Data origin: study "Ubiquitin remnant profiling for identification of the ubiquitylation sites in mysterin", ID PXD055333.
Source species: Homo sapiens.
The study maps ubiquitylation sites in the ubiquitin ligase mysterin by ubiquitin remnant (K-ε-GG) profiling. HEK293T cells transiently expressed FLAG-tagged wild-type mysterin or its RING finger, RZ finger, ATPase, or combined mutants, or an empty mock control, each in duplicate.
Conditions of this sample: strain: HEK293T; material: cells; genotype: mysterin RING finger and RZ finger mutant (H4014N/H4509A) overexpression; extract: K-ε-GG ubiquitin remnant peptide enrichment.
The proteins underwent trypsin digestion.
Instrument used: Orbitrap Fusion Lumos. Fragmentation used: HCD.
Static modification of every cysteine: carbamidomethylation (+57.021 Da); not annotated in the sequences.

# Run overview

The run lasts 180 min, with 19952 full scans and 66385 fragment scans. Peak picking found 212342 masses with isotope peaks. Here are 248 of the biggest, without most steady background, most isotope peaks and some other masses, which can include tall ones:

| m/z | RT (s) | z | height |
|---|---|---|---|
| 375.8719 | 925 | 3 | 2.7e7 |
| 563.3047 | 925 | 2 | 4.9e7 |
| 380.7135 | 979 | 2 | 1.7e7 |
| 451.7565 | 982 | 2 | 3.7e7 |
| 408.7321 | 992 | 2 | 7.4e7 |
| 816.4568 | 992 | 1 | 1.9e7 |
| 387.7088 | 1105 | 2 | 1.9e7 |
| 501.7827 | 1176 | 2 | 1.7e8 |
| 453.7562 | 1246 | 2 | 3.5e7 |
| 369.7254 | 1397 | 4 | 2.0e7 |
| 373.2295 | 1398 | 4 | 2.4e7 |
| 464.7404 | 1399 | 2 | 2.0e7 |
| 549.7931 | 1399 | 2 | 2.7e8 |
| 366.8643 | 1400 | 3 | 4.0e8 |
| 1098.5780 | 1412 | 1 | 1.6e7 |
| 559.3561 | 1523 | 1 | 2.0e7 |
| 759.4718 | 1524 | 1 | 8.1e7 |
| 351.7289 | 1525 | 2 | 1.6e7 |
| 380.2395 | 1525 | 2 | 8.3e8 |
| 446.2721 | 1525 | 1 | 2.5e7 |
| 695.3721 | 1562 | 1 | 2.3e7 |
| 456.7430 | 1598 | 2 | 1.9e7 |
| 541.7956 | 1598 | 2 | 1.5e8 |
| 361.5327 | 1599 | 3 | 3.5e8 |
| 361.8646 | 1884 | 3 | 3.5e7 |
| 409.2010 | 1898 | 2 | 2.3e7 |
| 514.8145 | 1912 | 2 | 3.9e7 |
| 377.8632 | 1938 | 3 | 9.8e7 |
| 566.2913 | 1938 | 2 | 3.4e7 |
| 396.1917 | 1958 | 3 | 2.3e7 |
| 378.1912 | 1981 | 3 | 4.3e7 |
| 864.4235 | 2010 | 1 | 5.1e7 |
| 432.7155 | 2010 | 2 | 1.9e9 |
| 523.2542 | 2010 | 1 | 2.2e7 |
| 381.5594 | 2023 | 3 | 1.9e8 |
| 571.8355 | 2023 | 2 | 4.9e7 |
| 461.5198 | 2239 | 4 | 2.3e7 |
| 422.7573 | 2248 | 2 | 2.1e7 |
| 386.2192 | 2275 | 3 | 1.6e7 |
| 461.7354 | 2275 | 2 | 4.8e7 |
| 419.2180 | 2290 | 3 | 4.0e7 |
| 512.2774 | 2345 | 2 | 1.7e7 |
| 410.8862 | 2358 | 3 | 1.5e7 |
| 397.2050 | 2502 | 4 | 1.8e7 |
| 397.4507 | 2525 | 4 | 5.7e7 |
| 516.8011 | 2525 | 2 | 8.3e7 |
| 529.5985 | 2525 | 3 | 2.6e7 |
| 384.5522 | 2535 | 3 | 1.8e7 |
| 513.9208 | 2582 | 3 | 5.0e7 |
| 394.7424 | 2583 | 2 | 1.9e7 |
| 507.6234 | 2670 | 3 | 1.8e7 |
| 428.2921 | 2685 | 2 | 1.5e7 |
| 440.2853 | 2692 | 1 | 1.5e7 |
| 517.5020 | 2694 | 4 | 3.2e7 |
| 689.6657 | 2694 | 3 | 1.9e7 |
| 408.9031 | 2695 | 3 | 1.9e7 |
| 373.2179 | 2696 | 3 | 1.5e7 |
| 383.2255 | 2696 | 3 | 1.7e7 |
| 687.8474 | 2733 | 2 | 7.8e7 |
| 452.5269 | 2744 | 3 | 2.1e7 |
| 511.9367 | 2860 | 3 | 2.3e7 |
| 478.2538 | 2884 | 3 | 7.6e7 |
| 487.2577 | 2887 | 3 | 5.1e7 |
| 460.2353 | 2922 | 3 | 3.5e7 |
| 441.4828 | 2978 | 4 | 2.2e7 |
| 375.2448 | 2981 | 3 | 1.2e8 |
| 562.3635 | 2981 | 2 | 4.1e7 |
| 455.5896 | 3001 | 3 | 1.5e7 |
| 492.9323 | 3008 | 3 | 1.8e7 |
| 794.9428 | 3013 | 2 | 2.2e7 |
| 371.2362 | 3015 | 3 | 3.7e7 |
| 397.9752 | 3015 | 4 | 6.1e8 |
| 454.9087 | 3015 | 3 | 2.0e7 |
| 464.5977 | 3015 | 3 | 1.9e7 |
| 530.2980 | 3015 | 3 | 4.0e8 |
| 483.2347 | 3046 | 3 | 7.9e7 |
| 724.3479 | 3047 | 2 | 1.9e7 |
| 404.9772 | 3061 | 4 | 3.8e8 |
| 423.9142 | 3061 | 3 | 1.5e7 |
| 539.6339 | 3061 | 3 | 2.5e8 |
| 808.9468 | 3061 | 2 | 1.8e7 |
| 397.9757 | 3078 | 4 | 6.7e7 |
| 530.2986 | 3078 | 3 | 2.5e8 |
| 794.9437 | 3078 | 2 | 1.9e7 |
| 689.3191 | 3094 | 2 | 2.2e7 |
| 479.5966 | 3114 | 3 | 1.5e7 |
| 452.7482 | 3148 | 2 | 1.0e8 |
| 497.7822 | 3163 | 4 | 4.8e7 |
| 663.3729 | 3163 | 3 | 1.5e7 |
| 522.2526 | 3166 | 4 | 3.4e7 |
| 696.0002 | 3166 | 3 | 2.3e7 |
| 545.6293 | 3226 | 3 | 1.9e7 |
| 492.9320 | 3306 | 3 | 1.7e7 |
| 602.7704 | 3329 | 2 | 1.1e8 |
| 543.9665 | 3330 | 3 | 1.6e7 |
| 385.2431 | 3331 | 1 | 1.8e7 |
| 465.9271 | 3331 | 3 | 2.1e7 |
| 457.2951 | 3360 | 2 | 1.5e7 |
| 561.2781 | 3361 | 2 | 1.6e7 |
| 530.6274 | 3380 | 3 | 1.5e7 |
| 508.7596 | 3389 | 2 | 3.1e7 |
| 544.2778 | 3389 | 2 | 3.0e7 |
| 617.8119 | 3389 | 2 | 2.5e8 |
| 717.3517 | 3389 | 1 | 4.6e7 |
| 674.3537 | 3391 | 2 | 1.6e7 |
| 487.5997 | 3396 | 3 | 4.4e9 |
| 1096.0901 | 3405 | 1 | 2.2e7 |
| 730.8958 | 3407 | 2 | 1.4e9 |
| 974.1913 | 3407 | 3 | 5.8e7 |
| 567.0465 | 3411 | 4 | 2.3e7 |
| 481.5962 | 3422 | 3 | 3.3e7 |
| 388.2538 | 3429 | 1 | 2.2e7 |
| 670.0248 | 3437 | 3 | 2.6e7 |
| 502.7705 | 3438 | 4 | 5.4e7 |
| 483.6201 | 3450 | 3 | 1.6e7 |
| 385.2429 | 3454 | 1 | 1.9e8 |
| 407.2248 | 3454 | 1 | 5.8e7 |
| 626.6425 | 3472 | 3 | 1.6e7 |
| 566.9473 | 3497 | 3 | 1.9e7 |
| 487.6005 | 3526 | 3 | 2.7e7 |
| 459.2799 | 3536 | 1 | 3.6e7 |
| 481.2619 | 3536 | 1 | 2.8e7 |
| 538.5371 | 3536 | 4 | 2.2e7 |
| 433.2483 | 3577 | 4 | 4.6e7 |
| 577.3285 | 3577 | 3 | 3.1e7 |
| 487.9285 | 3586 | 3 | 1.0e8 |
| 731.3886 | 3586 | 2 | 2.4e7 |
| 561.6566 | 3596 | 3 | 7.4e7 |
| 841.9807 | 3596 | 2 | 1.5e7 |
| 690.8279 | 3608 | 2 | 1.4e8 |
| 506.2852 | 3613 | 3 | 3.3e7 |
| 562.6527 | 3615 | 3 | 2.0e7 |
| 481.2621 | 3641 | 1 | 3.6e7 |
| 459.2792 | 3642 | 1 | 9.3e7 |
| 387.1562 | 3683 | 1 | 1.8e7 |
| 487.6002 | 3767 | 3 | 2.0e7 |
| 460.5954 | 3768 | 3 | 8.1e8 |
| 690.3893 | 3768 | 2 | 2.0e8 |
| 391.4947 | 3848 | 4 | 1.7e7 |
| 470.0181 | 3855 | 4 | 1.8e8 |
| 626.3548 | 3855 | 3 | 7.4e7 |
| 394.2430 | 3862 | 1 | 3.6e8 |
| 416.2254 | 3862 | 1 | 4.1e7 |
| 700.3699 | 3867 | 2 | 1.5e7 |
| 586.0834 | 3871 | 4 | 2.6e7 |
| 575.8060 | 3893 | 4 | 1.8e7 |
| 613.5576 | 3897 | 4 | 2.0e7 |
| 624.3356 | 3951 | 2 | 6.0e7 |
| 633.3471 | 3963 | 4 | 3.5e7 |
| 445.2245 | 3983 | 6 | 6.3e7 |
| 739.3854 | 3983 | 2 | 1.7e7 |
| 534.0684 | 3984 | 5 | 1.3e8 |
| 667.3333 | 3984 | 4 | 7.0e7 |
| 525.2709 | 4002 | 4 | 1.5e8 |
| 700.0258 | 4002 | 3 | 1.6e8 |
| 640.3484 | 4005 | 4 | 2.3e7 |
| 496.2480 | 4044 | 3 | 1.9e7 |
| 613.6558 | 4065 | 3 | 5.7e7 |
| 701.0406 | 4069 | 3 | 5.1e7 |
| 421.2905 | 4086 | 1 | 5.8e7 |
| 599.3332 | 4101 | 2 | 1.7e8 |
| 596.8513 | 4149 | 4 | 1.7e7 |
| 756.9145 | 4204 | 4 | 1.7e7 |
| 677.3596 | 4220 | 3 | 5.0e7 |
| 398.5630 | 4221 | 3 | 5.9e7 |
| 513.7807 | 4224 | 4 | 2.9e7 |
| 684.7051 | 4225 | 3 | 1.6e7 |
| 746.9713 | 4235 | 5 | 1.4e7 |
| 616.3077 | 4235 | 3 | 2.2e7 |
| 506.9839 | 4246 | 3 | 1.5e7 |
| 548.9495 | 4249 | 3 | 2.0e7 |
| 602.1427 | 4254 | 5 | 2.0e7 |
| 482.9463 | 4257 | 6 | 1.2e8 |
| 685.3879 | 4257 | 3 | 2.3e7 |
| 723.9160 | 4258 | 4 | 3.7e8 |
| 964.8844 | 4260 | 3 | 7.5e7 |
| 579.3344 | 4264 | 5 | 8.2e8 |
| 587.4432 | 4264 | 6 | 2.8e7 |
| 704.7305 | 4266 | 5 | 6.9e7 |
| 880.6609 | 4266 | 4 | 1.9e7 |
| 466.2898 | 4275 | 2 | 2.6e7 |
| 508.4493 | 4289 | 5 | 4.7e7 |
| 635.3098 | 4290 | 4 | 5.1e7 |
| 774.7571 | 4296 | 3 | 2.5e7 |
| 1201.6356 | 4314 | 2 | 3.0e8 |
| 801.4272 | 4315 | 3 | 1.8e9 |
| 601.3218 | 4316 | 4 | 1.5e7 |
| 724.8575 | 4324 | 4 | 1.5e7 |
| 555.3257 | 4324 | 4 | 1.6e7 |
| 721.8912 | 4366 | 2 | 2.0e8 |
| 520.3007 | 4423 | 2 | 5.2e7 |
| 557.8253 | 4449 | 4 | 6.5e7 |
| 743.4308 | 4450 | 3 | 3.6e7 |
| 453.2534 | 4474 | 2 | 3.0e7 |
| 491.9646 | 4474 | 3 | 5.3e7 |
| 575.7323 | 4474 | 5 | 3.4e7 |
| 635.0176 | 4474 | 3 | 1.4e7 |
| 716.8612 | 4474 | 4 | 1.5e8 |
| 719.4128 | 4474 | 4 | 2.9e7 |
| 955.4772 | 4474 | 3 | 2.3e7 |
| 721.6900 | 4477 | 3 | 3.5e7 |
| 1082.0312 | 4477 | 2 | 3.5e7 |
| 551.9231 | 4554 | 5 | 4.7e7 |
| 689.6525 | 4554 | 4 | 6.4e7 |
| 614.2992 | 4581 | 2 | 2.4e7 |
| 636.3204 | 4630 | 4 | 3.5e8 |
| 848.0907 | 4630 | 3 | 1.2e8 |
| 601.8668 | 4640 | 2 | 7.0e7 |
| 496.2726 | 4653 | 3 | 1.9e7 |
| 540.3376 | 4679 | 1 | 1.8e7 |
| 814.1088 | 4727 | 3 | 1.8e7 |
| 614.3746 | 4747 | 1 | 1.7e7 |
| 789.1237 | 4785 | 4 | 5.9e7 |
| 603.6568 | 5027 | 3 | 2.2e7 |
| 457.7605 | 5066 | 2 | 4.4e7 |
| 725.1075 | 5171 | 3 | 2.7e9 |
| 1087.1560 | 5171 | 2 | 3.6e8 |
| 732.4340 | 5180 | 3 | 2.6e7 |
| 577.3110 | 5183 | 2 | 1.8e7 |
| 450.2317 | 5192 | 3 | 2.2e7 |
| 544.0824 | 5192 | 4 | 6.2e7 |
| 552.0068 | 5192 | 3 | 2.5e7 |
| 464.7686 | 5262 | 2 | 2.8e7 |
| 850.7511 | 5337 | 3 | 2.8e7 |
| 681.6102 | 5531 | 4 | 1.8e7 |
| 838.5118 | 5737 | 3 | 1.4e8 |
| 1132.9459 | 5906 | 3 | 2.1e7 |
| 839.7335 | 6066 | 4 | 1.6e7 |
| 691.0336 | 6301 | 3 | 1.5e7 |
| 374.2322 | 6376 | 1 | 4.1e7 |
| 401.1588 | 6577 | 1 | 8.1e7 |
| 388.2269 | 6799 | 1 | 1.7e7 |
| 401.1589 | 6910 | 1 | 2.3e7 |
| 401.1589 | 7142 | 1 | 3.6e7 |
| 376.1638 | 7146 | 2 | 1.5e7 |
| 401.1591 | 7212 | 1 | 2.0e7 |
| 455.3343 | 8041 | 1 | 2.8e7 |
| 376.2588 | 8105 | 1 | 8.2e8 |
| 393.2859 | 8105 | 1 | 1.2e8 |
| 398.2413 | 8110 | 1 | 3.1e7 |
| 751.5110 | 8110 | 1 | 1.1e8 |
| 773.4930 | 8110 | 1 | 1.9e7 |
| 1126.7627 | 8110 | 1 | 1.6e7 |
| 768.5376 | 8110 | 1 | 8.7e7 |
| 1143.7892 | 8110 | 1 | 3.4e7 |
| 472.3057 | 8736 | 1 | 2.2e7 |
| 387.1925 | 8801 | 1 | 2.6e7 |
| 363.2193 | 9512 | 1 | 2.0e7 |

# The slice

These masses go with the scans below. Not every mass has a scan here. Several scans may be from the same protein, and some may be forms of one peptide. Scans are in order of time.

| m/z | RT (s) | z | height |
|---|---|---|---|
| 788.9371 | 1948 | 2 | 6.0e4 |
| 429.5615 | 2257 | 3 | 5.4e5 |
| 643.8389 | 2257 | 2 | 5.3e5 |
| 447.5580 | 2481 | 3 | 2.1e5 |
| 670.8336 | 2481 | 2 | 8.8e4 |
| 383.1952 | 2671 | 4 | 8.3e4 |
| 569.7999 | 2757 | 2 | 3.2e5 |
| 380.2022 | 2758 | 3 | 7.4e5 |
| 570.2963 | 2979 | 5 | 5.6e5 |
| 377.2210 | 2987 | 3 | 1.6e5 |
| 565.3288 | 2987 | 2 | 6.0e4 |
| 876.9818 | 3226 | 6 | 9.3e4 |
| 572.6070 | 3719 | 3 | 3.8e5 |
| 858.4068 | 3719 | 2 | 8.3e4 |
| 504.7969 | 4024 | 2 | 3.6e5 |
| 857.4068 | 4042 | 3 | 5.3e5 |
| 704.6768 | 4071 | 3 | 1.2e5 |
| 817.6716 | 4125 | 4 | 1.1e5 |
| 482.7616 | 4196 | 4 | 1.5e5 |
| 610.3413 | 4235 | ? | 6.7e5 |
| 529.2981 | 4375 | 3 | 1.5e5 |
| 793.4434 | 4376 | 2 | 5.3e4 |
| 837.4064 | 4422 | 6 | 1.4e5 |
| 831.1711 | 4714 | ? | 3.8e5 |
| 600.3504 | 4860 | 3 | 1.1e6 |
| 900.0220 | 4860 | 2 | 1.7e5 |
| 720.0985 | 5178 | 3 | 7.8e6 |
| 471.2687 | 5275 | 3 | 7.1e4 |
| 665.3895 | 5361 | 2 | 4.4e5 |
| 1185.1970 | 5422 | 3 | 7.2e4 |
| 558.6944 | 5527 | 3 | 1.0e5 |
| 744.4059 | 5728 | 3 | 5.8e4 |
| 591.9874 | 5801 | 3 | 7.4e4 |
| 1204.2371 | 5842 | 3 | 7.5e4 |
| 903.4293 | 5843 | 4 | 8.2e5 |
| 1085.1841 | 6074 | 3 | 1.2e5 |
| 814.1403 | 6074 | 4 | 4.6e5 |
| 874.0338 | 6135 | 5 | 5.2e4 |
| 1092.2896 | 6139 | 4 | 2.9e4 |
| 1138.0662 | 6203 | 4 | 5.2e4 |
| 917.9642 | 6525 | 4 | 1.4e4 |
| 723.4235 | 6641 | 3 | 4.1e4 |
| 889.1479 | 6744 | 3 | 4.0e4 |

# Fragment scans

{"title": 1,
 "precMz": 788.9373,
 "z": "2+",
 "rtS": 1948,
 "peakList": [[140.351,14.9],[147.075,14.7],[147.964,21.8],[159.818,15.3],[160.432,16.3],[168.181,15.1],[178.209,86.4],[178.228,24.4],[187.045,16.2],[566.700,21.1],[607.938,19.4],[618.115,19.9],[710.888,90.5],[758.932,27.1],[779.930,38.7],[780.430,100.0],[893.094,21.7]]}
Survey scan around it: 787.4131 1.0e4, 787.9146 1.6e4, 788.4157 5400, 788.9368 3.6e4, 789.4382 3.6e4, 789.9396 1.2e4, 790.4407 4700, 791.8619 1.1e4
Labelled peaks: no ion series assigned
Interpretation: none found

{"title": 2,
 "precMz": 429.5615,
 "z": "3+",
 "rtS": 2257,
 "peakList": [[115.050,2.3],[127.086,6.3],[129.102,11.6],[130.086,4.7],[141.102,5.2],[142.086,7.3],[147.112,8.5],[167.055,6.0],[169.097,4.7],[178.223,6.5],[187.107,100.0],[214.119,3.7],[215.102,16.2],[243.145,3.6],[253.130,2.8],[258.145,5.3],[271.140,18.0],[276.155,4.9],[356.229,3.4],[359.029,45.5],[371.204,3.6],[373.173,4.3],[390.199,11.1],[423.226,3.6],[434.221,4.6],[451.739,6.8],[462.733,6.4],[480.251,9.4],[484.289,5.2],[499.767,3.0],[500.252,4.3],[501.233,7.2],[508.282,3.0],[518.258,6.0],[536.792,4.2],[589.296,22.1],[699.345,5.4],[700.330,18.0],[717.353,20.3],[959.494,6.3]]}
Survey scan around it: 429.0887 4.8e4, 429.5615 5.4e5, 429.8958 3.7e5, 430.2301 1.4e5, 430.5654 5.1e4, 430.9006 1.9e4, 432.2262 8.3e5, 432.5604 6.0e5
Labelled peaks:
147.112: y1 +K
276.155: y2 +E
390.199: y3 +N
518.258: y4 +Q
589.296: y5 +A
717.353: y6 +Q
959.494: y7 +K(+114.04)
480.251: y7²⁺
536.792: y8²⁺ +I
215.102: b2 +DV
129.102: y1-H2O
130.086: y1-NH3
258.145: y2-H2O
373.173: y3-NH3
500.252: y4-H2O
501.233: y4-NH3
699.345: y6-H2O
700.330: y6-NH3
187.107: a2
356.229: int IK(+114.04)
371.204: int K(+114.04)Q
484.289: int IK(+114.04)Q
Interpretation: DVIK(+114.04)QAQNEK - 99%
Source protein: ATPase WRNIP1 (WRNIP1, Q96S55)

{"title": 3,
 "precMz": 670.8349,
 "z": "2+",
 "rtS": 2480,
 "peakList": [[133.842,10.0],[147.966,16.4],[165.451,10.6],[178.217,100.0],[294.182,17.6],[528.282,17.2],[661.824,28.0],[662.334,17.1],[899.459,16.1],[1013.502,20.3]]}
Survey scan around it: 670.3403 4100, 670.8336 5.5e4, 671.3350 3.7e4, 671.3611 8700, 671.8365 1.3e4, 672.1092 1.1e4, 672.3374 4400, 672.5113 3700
Labelled peaks:
294.182: y2 +FK
528.282: y4 +SF
899.459: y6 +EK(+114.04)
1013.502: y7 +N
661.824: precursor-H2O²⁺
Interpretation: QAQNEK(+114.04)SFFK - 90%
Source protein: ATPase WRNIP1 (WRNIP1, Q96S55)

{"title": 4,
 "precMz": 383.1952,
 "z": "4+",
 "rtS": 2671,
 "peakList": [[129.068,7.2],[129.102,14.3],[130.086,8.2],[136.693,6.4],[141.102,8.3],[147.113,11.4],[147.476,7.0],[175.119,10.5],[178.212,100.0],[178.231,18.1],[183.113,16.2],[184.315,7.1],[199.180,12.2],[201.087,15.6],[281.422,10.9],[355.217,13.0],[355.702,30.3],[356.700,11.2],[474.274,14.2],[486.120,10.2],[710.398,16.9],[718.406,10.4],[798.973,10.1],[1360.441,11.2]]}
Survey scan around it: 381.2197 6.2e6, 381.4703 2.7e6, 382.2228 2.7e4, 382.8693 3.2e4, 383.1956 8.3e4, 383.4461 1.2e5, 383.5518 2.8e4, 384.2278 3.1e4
Labelled peaks: no ion series assigned
Interpretation: no peptide assigned

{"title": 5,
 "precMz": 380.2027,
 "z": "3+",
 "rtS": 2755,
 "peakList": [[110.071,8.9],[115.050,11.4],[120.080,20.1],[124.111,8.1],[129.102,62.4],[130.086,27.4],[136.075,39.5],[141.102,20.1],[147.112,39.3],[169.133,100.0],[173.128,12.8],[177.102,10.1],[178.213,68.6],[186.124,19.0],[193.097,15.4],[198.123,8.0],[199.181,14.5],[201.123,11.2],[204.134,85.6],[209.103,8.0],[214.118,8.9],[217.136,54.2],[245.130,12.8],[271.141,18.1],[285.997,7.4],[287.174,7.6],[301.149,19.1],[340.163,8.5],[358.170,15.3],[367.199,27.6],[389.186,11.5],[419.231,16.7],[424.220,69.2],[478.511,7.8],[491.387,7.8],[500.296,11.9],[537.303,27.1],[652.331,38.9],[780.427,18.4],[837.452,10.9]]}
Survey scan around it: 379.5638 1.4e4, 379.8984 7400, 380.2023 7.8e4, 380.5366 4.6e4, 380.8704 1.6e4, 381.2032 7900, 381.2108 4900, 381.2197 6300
Labelled peaks:
147.112: y1 +K
204.134: y2 +G
367.199: y3 +Y
424.220: y4 +G
537.303: y5 +L
652.331: y6 +D
245.130: b2 +LM
129.102: y1-H2O
130.086: y1-NH3
186.124: y2-H2O
217.136: a2
358.170: int K(+114.04)D
136.075: imm Y
Interpretation: LMK(+114.04)DLGYGK - 99%
Source protein: ATPase WRNIP1 (WRNIP1, Q96S55)

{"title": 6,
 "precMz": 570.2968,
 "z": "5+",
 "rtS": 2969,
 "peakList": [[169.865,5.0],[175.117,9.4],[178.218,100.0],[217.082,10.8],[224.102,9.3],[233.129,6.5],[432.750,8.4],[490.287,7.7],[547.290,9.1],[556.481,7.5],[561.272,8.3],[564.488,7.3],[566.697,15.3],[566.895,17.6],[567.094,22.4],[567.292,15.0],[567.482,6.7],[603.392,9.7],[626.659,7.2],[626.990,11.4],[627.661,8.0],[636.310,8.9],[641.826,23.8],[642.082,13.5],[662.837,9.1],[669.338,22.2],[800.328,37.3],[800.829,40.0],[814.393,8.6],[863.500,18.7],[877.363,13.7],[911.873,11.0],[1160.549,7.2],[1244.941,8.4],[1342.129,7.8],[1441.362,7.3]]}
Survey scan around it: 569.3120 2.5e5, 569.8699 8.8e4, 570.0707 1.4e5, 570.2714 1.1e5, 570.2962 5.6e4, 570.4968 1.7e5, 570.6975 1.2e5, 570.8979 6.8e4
Labelled peaks: no ion series assigned
Interpretation: no peptide assigned

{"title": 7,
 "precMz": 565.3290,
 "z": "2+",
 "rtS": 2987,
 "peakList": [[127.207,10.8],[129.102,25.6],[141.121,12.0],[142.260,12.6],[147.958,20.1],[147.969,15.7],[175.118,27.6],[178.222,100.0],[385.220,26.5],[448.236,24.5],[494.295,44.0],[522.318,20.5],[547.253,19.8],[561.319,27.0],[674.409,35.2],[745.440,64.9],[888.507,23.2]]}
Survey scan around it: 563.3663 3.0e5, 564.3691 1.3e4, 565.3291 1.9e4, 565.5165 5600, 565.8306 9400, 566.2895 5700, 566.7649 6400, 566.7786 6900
Labelled peaks:
175.118: y1 +R
448.236: y4 +AMA
561.319: y5 +L
674.409: y6 +L
745.440: y7 +A
494.295: y8²⁺ +K(+114.04)
385.220: b3 +AAK(+114.04)
Interpretation: AAK(+114.04)ALLAMAR - 99%
Source protein: AT-rich interactive domain-containing protein 1B (ARID1B, Q8NFD5)

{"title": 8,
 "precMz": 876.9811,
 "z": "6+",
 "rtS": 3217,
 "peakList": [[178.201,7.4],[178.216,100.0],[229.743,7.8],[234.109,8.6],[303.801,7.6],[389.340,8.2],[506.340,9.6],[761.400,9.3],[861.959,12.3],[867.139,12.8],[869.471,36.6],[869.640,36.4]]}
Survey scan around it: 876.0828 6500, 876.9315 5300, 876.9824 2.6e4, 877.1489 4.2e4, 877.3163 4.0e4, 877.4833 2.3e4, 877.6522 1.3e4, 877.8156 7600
Labelled peaks: no ion series assigned
Interpretation: no peptide assigned

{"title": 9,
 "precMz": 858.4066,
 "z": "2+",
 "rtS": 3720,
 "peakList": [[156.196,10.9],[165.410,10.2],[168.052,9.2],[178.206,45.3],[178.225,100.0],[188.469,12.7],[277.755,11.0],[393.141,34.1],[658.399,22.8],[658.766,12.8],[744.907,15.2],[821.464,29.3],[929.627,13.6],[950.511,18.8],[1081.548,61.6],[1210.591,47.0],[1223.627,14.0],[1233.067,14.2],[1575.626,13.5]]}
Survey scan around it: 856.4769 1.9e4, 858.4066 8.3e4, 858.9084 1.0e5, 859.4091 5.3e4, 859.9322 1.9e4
Labelled peaks:
658.399: y4
821.464: y5 +Y
950.511: y6 +E
1081.548: y7 +M
1210.591: y8 +E
393.141: b3 +YDN
Interpretation: YDNLEMEYLQK(+114.04)R - 99%
Source protein: Nuclear pore complex protein Nup133 (NUP133, Q8WUM0)

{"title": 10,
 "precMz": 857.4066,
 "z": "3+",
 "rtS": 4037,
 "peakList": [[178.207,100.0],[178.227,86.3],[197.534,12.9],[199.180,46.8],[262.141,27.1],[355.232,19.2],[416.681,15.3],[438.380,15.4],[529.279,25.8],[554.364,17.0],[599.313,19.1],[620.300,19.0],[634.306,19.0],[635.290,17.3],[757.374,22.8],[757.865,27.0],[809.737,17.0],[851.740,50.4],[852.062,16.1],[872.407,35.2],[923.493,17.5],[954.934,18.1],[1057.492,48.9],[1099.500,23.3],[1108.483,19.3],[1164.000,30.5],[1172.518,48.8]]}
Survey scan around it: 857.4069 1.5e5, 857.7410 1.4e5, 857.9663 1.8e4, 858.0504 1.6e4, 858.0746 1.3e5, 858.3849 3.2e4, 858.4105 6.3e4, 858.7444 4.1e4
Labelled peaks: no ion series assigned
Interpretation: unknown

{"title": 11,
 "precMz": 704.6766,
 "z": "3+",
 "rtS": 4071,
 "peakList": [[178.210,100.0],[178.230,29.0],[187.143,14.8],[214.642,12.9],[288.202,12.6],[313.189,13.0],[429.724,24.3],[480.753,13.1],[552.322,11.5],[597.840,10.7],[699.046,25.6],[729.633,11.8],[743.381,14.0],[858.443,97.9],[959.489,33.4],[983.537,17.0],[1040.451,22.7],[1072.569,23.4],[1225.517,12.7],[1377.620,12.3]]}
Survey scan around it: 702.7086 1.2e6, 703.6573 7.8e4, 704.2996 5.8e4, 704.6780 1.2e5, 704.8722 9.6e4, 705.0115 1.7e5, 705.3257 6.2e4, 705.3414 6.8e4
Labelled peaks:
858.443: y6
429.724: y6²⁺
959.489: y7 +T
1072.569: y8 +I
1040.451: b9
743.381: y5-H2O
187.143: a2
313.189: int AQI
Interpretation: LTDFGFCAQITPEQSK(+114.04)R - 60%; alternatively something unlisted - 40%
Source protein: Serine/threonine-protein kinase PAK 2 (PAK2, Q13177) (or a close relative), if the peptide is right

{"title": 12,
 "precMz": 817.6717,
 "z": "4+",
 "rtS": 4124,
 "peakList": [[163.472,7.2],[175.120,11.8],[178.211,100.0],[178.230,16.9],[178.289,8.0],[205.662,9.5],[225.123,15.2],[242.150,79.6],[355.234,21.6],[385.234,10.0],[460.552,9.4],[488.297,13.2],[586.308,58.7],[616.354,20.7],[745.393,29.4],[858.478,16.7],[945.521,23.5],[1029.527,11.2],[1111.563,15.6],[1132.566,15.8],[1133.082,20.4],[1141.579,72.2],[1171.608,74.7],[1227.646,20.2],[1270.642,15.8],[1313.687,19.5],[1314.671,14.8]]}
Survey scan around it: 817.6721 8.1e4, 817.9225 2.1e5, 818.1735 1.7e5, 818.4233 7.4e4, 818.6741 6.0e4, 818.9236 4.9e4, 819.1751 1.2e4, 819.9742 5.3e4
Labelled peaks:
175.120: y1 +R
488.297: y3 +AK(+114.04)
616.354: y4 +Q
745.393: y5 +E
858.478: y6 +I
945.521: y7 +S
1171.608: y9 +PE
586.308: y9²⁺
1141.579: y19²⁺
1313.687: y23²⁺
242.150: b2 +IQ
355.234: b3 +I
1132.566: y19-H2O²⁺
1133.082: y19-NH3²⁺
225.123: b2-NH3
Interpretation: IQIASESSGIPERPCVLTGTPESIEQAK(+114.04)R - 90%
Source protein: Far upstream element-binding protein 3 (FUBP3, Q96I24)

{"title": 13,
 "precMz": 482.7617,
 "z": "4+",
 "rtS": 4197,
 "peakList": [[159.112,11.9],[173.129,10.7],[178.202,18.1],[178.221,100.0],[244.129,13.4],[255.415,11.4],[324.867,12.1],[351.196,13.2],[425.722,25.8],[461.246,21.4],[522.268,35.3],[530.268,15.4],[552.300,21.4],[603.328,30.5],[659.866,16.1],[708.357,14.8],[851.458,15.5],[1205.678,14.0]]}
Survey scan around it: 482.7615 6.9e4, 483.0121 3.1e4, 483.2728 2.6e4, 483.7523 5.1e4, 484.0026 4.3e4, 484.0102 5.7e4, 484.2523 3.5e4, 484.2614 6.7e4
Labelled peaks:
522.268: y4
708.357: y6 +SV
425.722: b6²⁺
461.246: b7²⁺ +A
244.129: y2-NH3
552.300: b9-H2O²⁺
Interpretation: LK(+114.04)DIEHALSVSVFNNK - 90%
Source protein: Torsin-1A (TOR1A, O14656)

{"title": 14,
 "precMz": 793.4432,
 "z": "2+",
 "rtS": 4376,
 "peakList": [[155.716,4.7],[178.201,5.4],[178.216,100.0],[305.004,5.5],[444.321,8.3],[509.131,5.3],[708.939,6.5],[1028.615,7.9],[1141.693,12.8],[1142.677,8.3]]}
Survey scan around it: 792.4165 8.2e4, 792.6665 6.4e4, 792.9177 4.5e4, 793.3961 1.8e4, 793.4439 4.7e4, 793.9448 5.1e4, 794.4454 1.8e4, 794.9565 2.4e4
Labelled peaks:
444.321: y4
1028.615: y8
1141.693: y9 +L
Interpretation: EDSILDQK(+114.04)VALLK - 90%
Source protein: Sodium-independent sulfate anion transporter (SLC26A11, Q86WA9)

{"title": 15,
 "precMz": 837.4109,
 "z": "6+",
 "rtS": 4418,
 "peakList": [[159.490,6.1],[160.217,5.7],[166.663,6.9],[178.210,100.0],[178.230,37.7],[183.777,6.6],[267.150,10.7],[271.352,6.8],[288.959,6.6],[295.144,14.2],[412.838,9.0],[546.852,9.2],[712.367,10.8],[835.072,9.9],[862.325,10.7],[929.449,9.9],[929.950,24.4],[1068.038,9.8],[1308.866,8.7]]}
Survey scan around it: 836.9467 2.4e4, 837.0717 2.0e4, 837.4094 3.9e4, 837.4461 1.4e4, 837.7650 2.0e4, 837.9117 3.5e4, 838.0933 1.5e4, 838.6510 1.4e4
Labelled peaks: no ion series assigned
Interpretation: no peptide assigned

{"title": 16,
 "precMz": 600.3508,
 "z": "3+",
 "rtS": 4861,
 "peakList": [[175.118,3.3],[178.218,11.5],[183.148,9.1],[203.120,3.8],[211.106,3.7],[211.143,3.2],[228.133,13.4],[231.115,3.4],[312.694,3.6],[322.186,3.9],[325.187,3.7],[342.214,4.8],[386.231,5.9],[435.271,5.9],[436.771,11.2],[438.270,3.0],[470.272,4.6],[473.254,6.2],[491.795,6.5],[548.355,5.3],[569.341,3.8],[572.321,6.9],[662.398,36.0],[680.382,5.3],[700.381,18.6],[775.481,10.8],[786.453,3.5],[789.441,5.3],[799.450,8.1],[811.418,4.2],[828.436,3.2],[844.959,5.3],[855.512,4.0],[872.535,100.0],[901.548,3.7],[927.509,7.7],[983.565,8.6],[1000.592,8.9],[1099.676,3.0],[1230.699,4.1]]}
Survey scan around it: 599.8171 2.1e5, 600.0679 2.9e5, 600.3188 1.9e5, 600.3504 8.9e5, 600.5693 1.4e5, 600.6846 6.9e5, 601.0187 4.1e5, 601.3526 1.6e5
Labelled peaks:
175.118: y1 +R
322.186: y2 +F
435.271: y3 +I
548.355: y4 +L
662.398: y5 +N
775.481: y6 +I
872.535: y7 +P
436.771: y7²⁺
1000.592: y8 +Q
1230.699: y10 +MV
786.453: y12²⁺ +K(+114.04)V
228.133: b2 +VQ
470.272: b3 +K(+114.04)
569.341: b4 +V
700.381: b5 +M
799.450: b6 +V
927.509: b7 +Q
855.512: y7-NH3
983.565: y8-NH3
211.106: b2-NH3
183.148: int PI-CO
203.120: int VM-CO
211.143: int PI
231.115: int VM
325.187: int VQP
342.214: int K(+114.04)V
438.270: int VQPI
473.254: int K(+114.04)VM
572.321: int K(+114.04)VMV
Interpretation: VQK(+114.04)VMVQPINLIFR - 99%
Source protein: Small nuclear ribonucleoprotein E (SNRPE, P62304)

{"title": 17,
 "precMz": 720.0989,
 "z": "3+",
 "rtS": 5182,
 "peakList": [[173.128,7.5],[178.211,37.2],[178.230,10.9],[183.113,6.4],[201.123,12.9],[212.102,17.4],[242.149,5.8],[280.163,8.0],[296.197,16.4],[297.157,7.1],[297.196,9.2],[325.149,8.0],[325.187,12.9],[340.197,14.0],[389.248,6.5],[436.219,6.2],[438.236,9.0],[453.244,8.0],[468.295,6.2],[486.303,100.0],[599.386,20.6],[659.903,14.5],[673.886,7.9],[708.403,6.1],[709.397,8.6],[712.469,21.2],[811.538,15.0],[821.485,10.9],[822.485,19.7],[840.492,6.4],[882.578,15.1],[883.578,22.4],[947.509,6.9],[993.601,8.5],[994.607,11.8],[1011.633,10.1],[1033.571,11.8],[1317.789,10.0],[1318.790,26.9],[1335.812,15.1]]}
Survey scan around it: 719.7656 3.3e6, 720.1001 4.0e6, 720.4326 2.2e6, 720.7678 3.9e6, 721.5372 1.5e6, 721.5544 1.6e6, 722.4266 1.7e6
Labelled peaks:
389.248: y2 +K(+114.04)K
1318.790: y10
659.903: y10²⁺
840.492: b7
709.397: b6-H2O
822.485: b7-H2O
Interpretation: LTLQDRITKSLLHLHK(+114.04)K - 35%; alternatively LTLQDRITKSLLHLHKK(+114.04) - 20%; alternatively something unlisted - 45%
Localization is not certain.
Source protein: Unconventional myosin-IXa (MYO9A, B2RTY4), if the peptide is right

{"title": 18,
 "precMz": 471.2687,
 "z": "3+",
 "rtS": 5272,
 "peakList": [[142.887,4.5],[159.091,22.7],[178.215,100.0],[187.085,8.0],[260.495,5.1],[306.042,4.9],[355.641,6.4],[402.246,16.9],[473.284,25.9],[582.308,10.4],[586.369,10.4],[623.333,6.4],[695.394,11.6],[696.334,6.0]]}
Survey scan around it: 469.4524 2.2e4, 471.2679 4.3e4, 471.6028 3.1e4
Labelled peaks:
402.246: y3 +LNR
473.284: y4 +A
586.369: y5 +L
582.308: b5
695.394: b6 +L
Interpretation: SLHMLLMLALNR - 90%
Source protein: Origin recognition complex subunit 4 (ORC4, O43929)

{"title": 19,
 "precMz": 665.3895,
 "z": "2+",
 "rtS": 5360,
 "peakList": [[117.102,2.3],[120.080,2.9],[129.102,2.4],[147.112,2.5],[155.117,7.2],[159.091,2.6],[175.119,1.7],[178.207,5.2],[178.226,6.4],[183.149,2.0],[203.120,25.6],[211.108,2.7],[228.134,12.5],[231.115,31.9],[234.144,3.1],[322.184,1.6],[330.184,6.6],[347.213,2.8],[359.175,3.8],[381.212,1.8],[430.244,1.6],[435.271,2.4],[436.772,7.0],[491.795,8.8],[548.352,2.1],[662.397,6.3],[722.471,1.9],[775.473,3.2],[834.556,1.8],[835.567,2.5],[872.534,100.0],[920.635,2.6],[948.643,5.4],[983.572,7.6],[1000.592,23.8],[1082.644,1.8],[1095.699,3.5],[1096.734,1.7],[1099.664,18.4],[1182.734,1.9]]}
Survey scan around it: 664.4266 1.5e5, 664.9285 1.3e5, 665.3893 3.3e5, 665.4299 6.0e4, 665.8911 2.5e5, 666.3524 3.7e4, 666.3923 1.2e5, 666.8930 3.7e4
Relative to scan 16, this peptide measures about 469.27 Da lighter. Shared peaks include that scan's y1, y2, y3, y4, y5, y7, y7²⁺ and y8. Shifted by that mass: that scan's b5 to 231.115 (b2 here), b6 to 330.184 (b3 here).
Labelled peaks:
175.119: y1 +R
322.184: y2 +F
435.271: y3 +I
548.352: y4 +L
662.397: y5 +N
872.534: y7 +PI
436.772: y7²⁺
1000.592: y8 +Q
1099.664: y9 +V
231.115: b2 +VM
330.184: b3 +V
983.572: y8-NH3
1082.644: y9-NH3
203.120: a2
228.134: int VQ
359.175: int MVQ
120.080: imm F
Interpretation: VMVQPINLIFR - 99%
Source protein: Small nuclear ribonucleoprotein E (SNRPE, P62304)

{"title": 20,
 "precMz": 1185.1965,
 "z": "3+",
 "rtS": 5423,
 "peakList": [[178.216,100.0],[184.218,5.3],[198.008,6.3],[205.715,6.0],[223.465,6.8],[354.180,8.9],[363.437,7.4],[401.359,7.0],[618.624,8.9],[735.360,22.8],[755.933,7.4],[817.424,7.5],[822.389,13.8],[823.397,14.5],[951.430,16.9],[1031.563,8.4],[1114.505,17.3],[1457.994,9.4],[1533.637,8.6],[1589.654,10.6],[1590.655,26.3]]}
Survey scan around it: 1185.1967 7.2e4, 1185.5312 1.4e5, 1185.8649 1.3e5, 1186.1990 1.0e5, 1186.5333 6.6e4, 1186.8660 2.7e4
Labelled peaks:
735.360: y7
822.389: y8 +S
951.430: y9 +E
1114.505: y10 +Y
1589.654: y15
354.180: b2-H2O
823.397: b14-H2O²⁺
Interpretation: EK(+114.04)PSFIDLETFNAGSDVGSDSEYESPFMGGAR - 60%; alternatively something unlisted - 40%
Source protein: Zinc transporter ZIP3 (SLC39A3, Q9BRY0), if the peptide is right

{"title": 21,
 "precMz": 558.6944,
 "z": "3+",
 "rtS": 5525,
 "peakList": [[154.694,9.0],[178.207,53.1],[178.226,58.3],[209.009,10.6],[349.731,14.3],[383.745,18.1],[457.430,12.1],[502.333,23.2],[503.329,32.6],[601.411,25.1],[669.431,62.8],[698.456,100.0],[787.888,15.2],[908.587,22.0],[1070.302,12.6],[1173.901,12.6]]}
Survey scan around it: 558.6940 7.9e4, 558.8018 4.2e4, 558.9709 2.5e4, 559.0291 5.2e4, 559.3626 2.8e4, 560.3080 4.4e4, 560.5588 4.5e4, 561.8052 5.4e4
Labelled peaks:
502.333: y4
601.411: y5 +V
698.456: y6 +P
349.731: y6²⁺
908.587: y8 +PL
503.329: y9²⁺ +P
669.431: b5
383.745: b6²⁺ +P
Interpretation: K(+114.04)LLSLPPLPVITLR - 90%
Source protein: BLOC-2 complex member HPS5 (HPS5, Q9UPZ3)

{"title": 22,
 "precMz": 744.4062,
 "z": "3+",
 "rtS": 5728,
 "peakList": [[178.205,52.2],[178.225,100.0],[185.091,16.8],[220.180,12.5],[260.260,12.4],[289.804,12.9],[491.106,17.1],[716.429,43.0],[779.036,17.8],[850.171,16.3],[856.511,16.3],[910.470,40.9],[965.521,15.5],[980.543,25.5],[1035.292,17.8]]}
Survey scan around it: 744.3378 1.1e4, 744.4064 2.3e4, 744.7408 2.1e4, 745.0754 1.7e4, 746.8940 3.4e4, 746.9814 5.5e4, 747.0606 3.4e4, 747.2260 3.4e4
Labelled peaks:
910.470: y8
185.091: b2 +SP
980.543: b10
Interpretation: SPSPLVSLQAVK(+114.04)ESVSSFVR - 60%; alternatively something unlisted - 40%
Source protein: BLOC-2 complex member HPS5 (HPS5, Q9UPZ3), if the peptide is right

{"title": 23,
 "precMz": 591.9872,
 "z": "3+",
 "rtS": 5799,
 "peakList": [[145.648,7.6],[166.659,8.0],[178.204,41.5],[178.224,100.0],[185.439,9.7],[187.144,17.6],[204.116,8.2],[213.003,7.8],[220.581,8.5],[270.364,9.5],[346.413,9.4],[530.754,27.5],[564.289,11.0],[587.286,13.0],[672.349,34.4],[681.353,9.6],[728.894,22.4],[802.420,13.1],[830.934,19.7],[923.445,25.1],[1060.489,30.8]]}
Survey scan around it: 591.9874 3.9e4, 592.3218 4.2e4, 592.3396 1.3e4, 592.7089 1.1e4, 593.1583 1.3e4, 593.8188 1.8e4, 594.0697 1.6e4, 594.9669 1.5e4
Labelled peaks:
564.289: y4
923.445: y7 +MEV
1060.489: y8 +H
530.754: y8²⁺
587.286: y9²⁺ +L
672.349: y11²⁺ +GL
728.894: y12²⁺ +L
802.420: y13²⁺ +F
830.934: y14²⁺ +G
Interpretation: LGFLGLLHMEVFNQR - 99%
Source protein: Translation factor GUF1, mitochondrial (GUF1, Q8N442)

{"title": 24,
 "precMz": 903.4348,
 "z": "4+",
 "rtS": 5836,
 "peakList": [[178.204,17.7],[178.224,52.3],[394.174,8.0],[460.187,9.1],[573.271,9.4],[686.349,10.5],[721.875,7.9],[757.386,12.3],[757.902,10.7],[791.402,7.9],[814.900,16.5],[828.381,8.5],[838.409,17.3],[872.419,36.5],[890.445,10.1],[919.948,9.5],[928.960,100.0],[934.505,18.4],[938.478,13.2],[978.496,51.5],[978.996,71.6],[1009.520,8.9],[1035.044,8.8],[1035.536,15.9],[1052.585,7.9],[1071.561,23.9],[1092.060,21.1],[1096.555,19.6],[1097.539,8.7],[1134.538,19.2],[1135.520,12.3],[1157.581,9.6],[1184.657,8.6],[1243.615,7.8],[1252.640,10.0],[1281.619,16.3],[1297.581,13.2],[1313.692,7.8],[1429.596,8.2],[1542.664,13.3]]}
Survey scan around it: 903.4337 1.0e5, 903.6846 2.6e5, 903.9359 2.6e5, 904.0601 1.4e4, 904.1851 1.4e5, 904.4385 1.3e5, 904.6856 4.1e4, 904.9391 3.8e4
Labelled peaks:
934.505: y6
1071.561: y7 +H
1184.657: y8 +I
1313.692: y9 +E
721.875: y10²⁺ +E
757.386: y11²⁺ +A
814.900: y12²⁺ +D
872.419: y13²⁺ +D
928.960: y14²⁺ +L
978.496: y15²⁺ +V
1035.044: y16²⁺ +L
1092.060: y17²⁺ +N
1157.581: y18²⁺ +M
460.187: b4
573.271: b5 +I
686.349: b6 +I
890.445: b8 +GF
1297.581: b11 +DEY
1542.664: b13 +MN
919.948: y14-H2O²⁺
978.996: y15²⁺+i
Interpretation: IEGCIIGFDEYMNLVLDDAEEIHSK(+114.04)TK(+114.04)SR - 85%; alternatively something unlisted - 15%
Source protein: Small nuclear ribonucleoprotein E (SNRPE, P62304)

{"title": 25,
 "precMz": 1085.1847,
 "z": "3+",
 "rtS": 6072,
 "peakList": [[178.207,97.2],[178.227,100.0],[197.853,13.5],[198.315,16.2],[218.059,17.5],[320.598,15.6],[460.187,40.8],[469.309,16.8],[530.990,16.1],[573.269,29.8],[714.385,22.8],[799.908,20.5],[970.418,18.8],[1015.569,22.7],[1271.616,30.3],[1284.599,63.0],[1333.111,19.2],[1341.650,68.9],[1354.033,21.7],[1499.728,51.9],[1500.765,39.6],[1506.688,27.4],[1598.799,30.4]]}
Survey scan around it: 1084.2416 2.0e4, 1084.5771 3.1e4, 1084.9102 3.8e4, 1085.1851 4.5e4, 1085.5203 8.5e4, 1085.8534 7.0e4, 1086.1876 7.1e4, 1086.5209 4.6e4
Relative to scan 24, the neutral mass is about 357.18 Da lighter. Recurring here: scan 24's b4 and b5. Moved by the same mass, divided by the ion's charge: scan 24's y7 to 714.385 (y5 here), y15²⁺ to 799.908 (y13²⁺ here).
Labelled peaks:
714.385: y5
1271.616: y10
1499.728: y12 +LD
1598.799: y13 +V
799.908: y13²⁺
1284.599: y21²⁺
460.187: b4
573.269: b5 +I
Interpretation: IEGCIIGFDEYMNLVLDDAEEIHSK(+114.04)TK - 90%
Source protein: Small nuclear ribonucleoprotein E (SNRPE, P62304)

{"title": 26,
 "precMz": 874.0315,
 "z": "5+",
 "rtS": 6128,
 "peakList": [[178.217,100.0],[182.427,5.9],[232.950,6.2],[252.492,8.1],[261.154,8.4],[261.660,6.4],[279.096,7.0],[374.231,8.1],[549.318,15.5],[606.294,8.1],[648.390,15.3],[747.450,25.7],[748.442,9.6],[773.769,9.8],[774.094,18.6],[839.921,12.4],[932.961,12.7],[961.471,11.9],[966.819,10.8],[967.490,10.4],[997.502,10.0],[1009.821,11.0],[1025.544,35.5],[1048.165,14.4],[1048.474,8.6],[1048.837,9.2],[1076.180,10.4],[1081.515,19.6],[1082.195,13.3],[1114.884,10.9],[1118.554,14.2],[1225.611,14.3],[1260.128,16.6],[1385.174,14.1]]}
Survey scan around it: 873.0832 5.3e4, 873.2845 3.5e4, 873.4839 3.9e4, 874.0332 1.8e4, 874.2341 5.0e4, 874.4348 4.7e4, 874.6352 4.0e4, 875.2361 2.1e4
Labelled peaks:
261.154: y2 +NK
839.921: y14²⁺
932.961: y15²⁺ +W
1260.128: y20²⁺
1385.174: y22²⁺ +SY
966.819: y23³⁺ +E
1081.515: y26³⁺ +TDQ
549.318: b6
648.390: b7 +V
747.450: b8 +V
374.231: b8²⁺
1025.544: b10 +YD
Interpretation: GAHGIIVVYDVTDQESYANVK(+114.04)QWLQEIDRYASENVNK - 90%
Source protein: Ras-related protein Rab-1B (RAB1B, Q9H0U4)

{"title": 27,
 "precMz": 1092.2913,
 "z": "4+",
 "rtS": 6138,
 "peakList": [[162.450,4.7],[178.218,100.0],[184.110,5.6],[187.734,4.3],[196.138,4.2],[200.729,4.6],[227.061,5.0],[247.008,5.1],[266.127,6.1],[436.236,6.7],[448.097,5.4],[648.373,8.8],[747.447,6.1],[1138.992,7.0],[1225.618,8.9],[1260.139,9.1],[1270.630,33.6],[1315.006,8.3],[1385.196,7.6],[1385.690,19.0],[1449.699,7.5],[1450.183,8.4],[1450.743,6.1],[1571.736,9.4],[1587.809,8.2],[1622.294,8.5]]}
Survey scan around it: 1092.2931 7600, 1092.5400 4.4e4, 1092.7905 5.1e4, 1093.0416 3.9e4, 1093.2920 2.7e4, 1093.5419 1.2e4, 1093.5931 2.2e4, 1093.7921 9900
Same neutral mass as scan 26, at another charge and at about the same time. Recurring here: that scan's b8, y20²⁺ and y22²⁺.
Labelled peaks:
1260.139: y20²⁺
1385.196: y22²⁺ +SY
1449.699: y23²⁺ +E
266.127: b3 +GAH
436.236: b5 +GI
648.373: b7 +IV
747.447: b8 +V
1450.743: b14-H2O
1385.690: y22²⁺+i
Interpretation: GAHGIIVVYDVTDQESYANVK(+114.04)QWLQEIDRYASENVNK - 60%; alternatively something unlisted - 40%
Source protein: Ras-related protein Rab-1B (RAB1B, Q9H0U4), if the peptide is right

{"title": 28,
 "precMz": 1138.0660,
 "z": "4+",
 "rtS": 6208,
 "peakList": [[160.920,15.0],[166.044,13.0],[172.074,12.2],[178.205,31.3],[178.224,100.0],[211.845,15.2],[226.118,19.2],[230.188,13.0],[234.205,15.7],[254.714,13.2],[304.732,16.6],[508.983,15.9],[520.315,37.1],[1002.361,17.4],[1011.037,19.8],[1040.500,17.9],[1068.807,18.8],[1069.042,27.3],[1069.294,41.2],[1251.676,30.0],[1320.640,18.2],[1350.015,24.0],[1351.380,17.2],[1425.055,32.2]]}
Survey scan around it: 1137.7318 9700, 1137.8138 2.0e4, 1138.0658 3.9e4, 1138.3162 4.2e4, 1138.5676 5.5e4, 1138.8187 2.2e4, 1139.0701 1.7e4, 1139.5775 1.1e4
Labelled peaks: no ion series assigned
Interpretation: none found

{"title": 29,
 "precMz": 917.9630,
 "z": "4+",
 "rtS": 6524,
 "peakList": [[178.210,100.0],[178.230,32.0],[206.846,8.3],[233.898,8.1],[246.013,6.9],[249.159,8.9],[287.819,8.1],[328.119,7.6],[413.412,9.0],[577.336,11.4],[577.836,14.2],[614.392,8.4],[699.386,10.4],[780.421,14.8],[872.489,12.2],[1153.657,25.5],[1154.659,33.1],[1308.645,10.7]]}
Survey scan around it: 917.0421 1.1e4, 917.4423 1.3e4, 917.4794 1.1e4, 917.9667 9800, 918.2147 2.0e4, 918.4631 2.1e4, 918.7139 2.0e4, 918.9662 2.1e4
Labelled peaks: no ion series assigned
Interpretation: not identified

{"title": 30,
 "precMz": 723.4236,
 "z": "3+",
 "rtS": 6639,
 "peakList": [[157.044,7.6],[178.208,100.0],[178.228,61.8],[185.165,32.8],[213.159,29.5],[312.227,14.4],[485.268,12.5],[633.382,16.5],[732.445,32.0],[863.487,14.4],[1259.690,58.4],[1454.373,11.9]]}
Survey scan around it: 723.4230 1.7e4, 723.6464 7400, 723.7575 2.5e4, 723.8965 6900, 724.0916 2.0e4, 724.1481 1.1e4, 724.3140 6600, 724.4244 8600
Labelled peaks:
633.382: y5
732.445: y6 +V
863.487: y7 +M
1259.690: y11
213.159: b2 +VI
312.227: b3 +V
185.165: a2
Interpretation: VIVLEK(+114.04)LPVEAMVTILMR - 90%
Source protein: ATPase WRNIP1 (WRNIP1, Q96S55)

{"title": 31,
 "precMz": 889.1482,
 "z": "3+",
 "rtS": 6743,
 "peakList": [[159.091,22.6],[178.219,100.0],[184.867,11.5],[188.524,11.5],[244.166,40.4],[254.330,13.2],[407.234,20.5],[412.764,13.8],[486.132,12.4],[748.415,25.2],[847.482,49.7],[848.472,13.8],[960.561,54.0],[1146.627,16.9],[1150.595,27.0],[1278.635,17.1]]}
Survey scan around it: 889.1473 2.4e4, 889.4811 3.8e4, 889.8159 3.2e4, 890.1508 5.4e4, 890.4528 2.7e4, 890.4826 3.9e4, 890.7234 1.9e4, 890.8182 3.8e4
Labelled peaks:
244.166: y2 +PK
407.234: y3 +Y
1150.595: y11
1278.635: y12 +Q
748.415: b8
847.482: b9 +V
960.561: b10 +L
1146.627: b11 +W
159.091: imm W
Interpretation: HGQAGLLAVLWAGLQCSGGVGLLYPK - 90%
Source protein: Transmembrane reductase CYB561D2 (CYB561D2, O14569)

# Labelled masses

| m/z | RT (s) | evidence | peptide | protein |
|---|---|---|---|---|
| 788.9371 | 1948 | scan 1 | not assigned | - |
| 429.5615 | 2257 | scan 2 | DVIK(+114.04)QAQNEK | WRNIP1 |
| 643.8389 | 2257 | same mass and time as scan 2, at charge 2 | DVIK(+114.04)QAQNEK | WRNIP1 |
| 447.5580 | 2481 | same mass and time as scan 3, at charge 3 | QAQNEK(+114.04)SFFK | WRNIP1 |
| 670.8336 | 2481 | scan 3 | QAQNEK(+114.04)SFFK | WRNIP1 |
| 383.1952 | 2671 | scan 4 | not assigned | - |
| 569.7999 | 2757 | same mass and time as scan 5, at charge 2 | LMK(+114.04)DLGYGK | WRNIP1 |
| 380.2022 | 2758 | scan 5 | LMK(+114.04)DLGYGK | WRNIP1 |
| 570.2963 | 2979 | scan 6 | not assigned | - |
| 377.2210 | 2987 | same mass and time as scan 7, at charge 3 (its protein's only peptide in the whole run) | AAK(+114.04)ALLAMAR | ARID1B (rests on one peptide) |
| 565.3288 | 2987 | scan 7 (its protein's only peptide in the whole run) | AAK(+114.04)ALLAMAR | ARID1B (rests on one peptide) |
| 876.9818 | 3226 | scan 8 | not assigned | - |
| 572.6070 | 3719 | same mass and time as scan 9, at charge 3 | YDNLEMEYLQK(+114.04)R | NUP133 |
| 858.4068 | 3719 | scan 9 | YDNLEMEYLQK(+114.04)R | NUP133 |
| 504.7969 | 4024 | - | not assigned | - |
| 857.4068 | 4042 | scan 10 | not assigned | - |
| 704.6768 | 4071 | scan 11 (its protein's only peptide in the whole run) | LTDFGFCAQITPEQSK(+114.04)R (uncertain) | PAK2 (or a close relative), if the peptide is right (rests on one peptide) |
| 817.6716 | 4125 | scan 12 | IQIASESSGIPERPCVLTGTPESIEQAK(+114.04)R | FUBP3 |
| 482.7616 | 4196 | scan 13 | LK(+114.04)DIEHALSVSVFNNK | TOR1A |
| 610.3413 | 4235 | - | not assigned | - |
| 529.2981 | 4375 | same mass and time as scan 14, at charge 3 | EDSILDQK(+114.04)VALLK | SLC26A11 |
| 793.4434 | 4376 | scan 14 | EDSILDQK(+114.04)VALLK | SLC26A11 |
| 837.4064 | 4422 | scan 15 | not assigned | - |
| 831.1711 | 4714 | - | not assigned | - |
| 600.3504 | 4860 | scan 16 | VQK(+114.04)VMVQPINLIFR | SNRPE |
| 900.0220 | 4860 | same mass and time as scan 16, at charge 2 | VQK(+114.04)VMVQPINLIFR | SNRPE |
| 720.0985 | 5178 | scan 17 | LTLQDRITKSLLHLHK(+114.04)K (only a guess) | MYO9A, if the peptide is right |
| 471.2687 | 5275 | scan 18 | SLHMLLMLALNR | ORC4 |
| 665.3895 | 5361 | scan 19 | VMVQPINLIFR | SNRPE |
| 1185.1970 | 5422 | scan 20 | EK(+114.04)PSFIDLETFNAGSDVGSDSEYESPFMGGAR (uncertain) | SLC39A3, if the peptide is right |
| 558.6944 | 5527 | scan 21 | K(+114.04)LLSLPPLPVITLR | HPS5 |
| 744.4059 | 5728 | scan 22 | SPSPLVSLQAVK(+114.04)ESVSSFVR (uncertain) | HPS5, if the peptide is right |
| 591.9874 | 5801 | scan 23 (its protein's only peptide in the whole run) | LGFLGLLHMEVFNQR | GUF1 (rests on one peptide) |
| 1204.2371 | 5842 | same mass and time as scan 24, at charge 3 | IEGCIIGFDEYMNLVLDDAEEIHSK(+114.04)TK(+114.04)SR | SNRPE |
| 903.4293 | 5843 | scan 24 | IEGCIIGFDEYMNLVLDDAEEIHSK(+114.04)TK(+114.04)SR | SNRPE |
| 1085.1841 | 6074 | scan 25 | IEGCIIGFDEYMNLVLDDAEEIHSK(+114.04)TK | SNRPE |
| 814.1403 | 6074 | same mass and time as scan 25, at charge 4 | IEGCIIGFDEYMNLVLDDAEEIHSK(+114.04)TK | SNRPE |
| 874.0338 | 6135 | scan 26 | GAHGIIVVYDVTDQESYANVK(+114.04)QWLQEIDRYASENVNK | RAB1B |
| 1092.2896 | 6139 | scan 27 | GAHGIIVVYDVTDQESYANVK(+114.04)QWLQEIDRYASENVNK (uncertain) | RAB1B, if the peptide is right |
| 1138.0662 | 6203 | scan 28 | not assigned | - |
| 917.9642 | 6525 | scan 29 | not assigned | - |
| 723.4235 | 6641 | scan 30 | VIVLEK(+114.04)LPVEAMVTILMR | WRNIP1 |
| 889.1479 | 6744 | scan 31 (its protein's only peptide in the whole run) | HGQAGLLAVLWAGLQCSGGVGLLYPK | CYB561D2 (rests on one peptide) |

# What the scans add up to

- Scans 2, 3, 5 and 30: 4 peptides of ATPase WRNIP1 (WRNIP1, Q96S55). These scans cover residues 307-320, 374-391 and 625-633 of its 665 residues.
- Scans 16, 19, 24 and 25: 4 peptides of Small nuclear ribonucleoprotein E (SNRPE, P62304). These scans cover residues 10-23 and 43-71 of its 92 residues.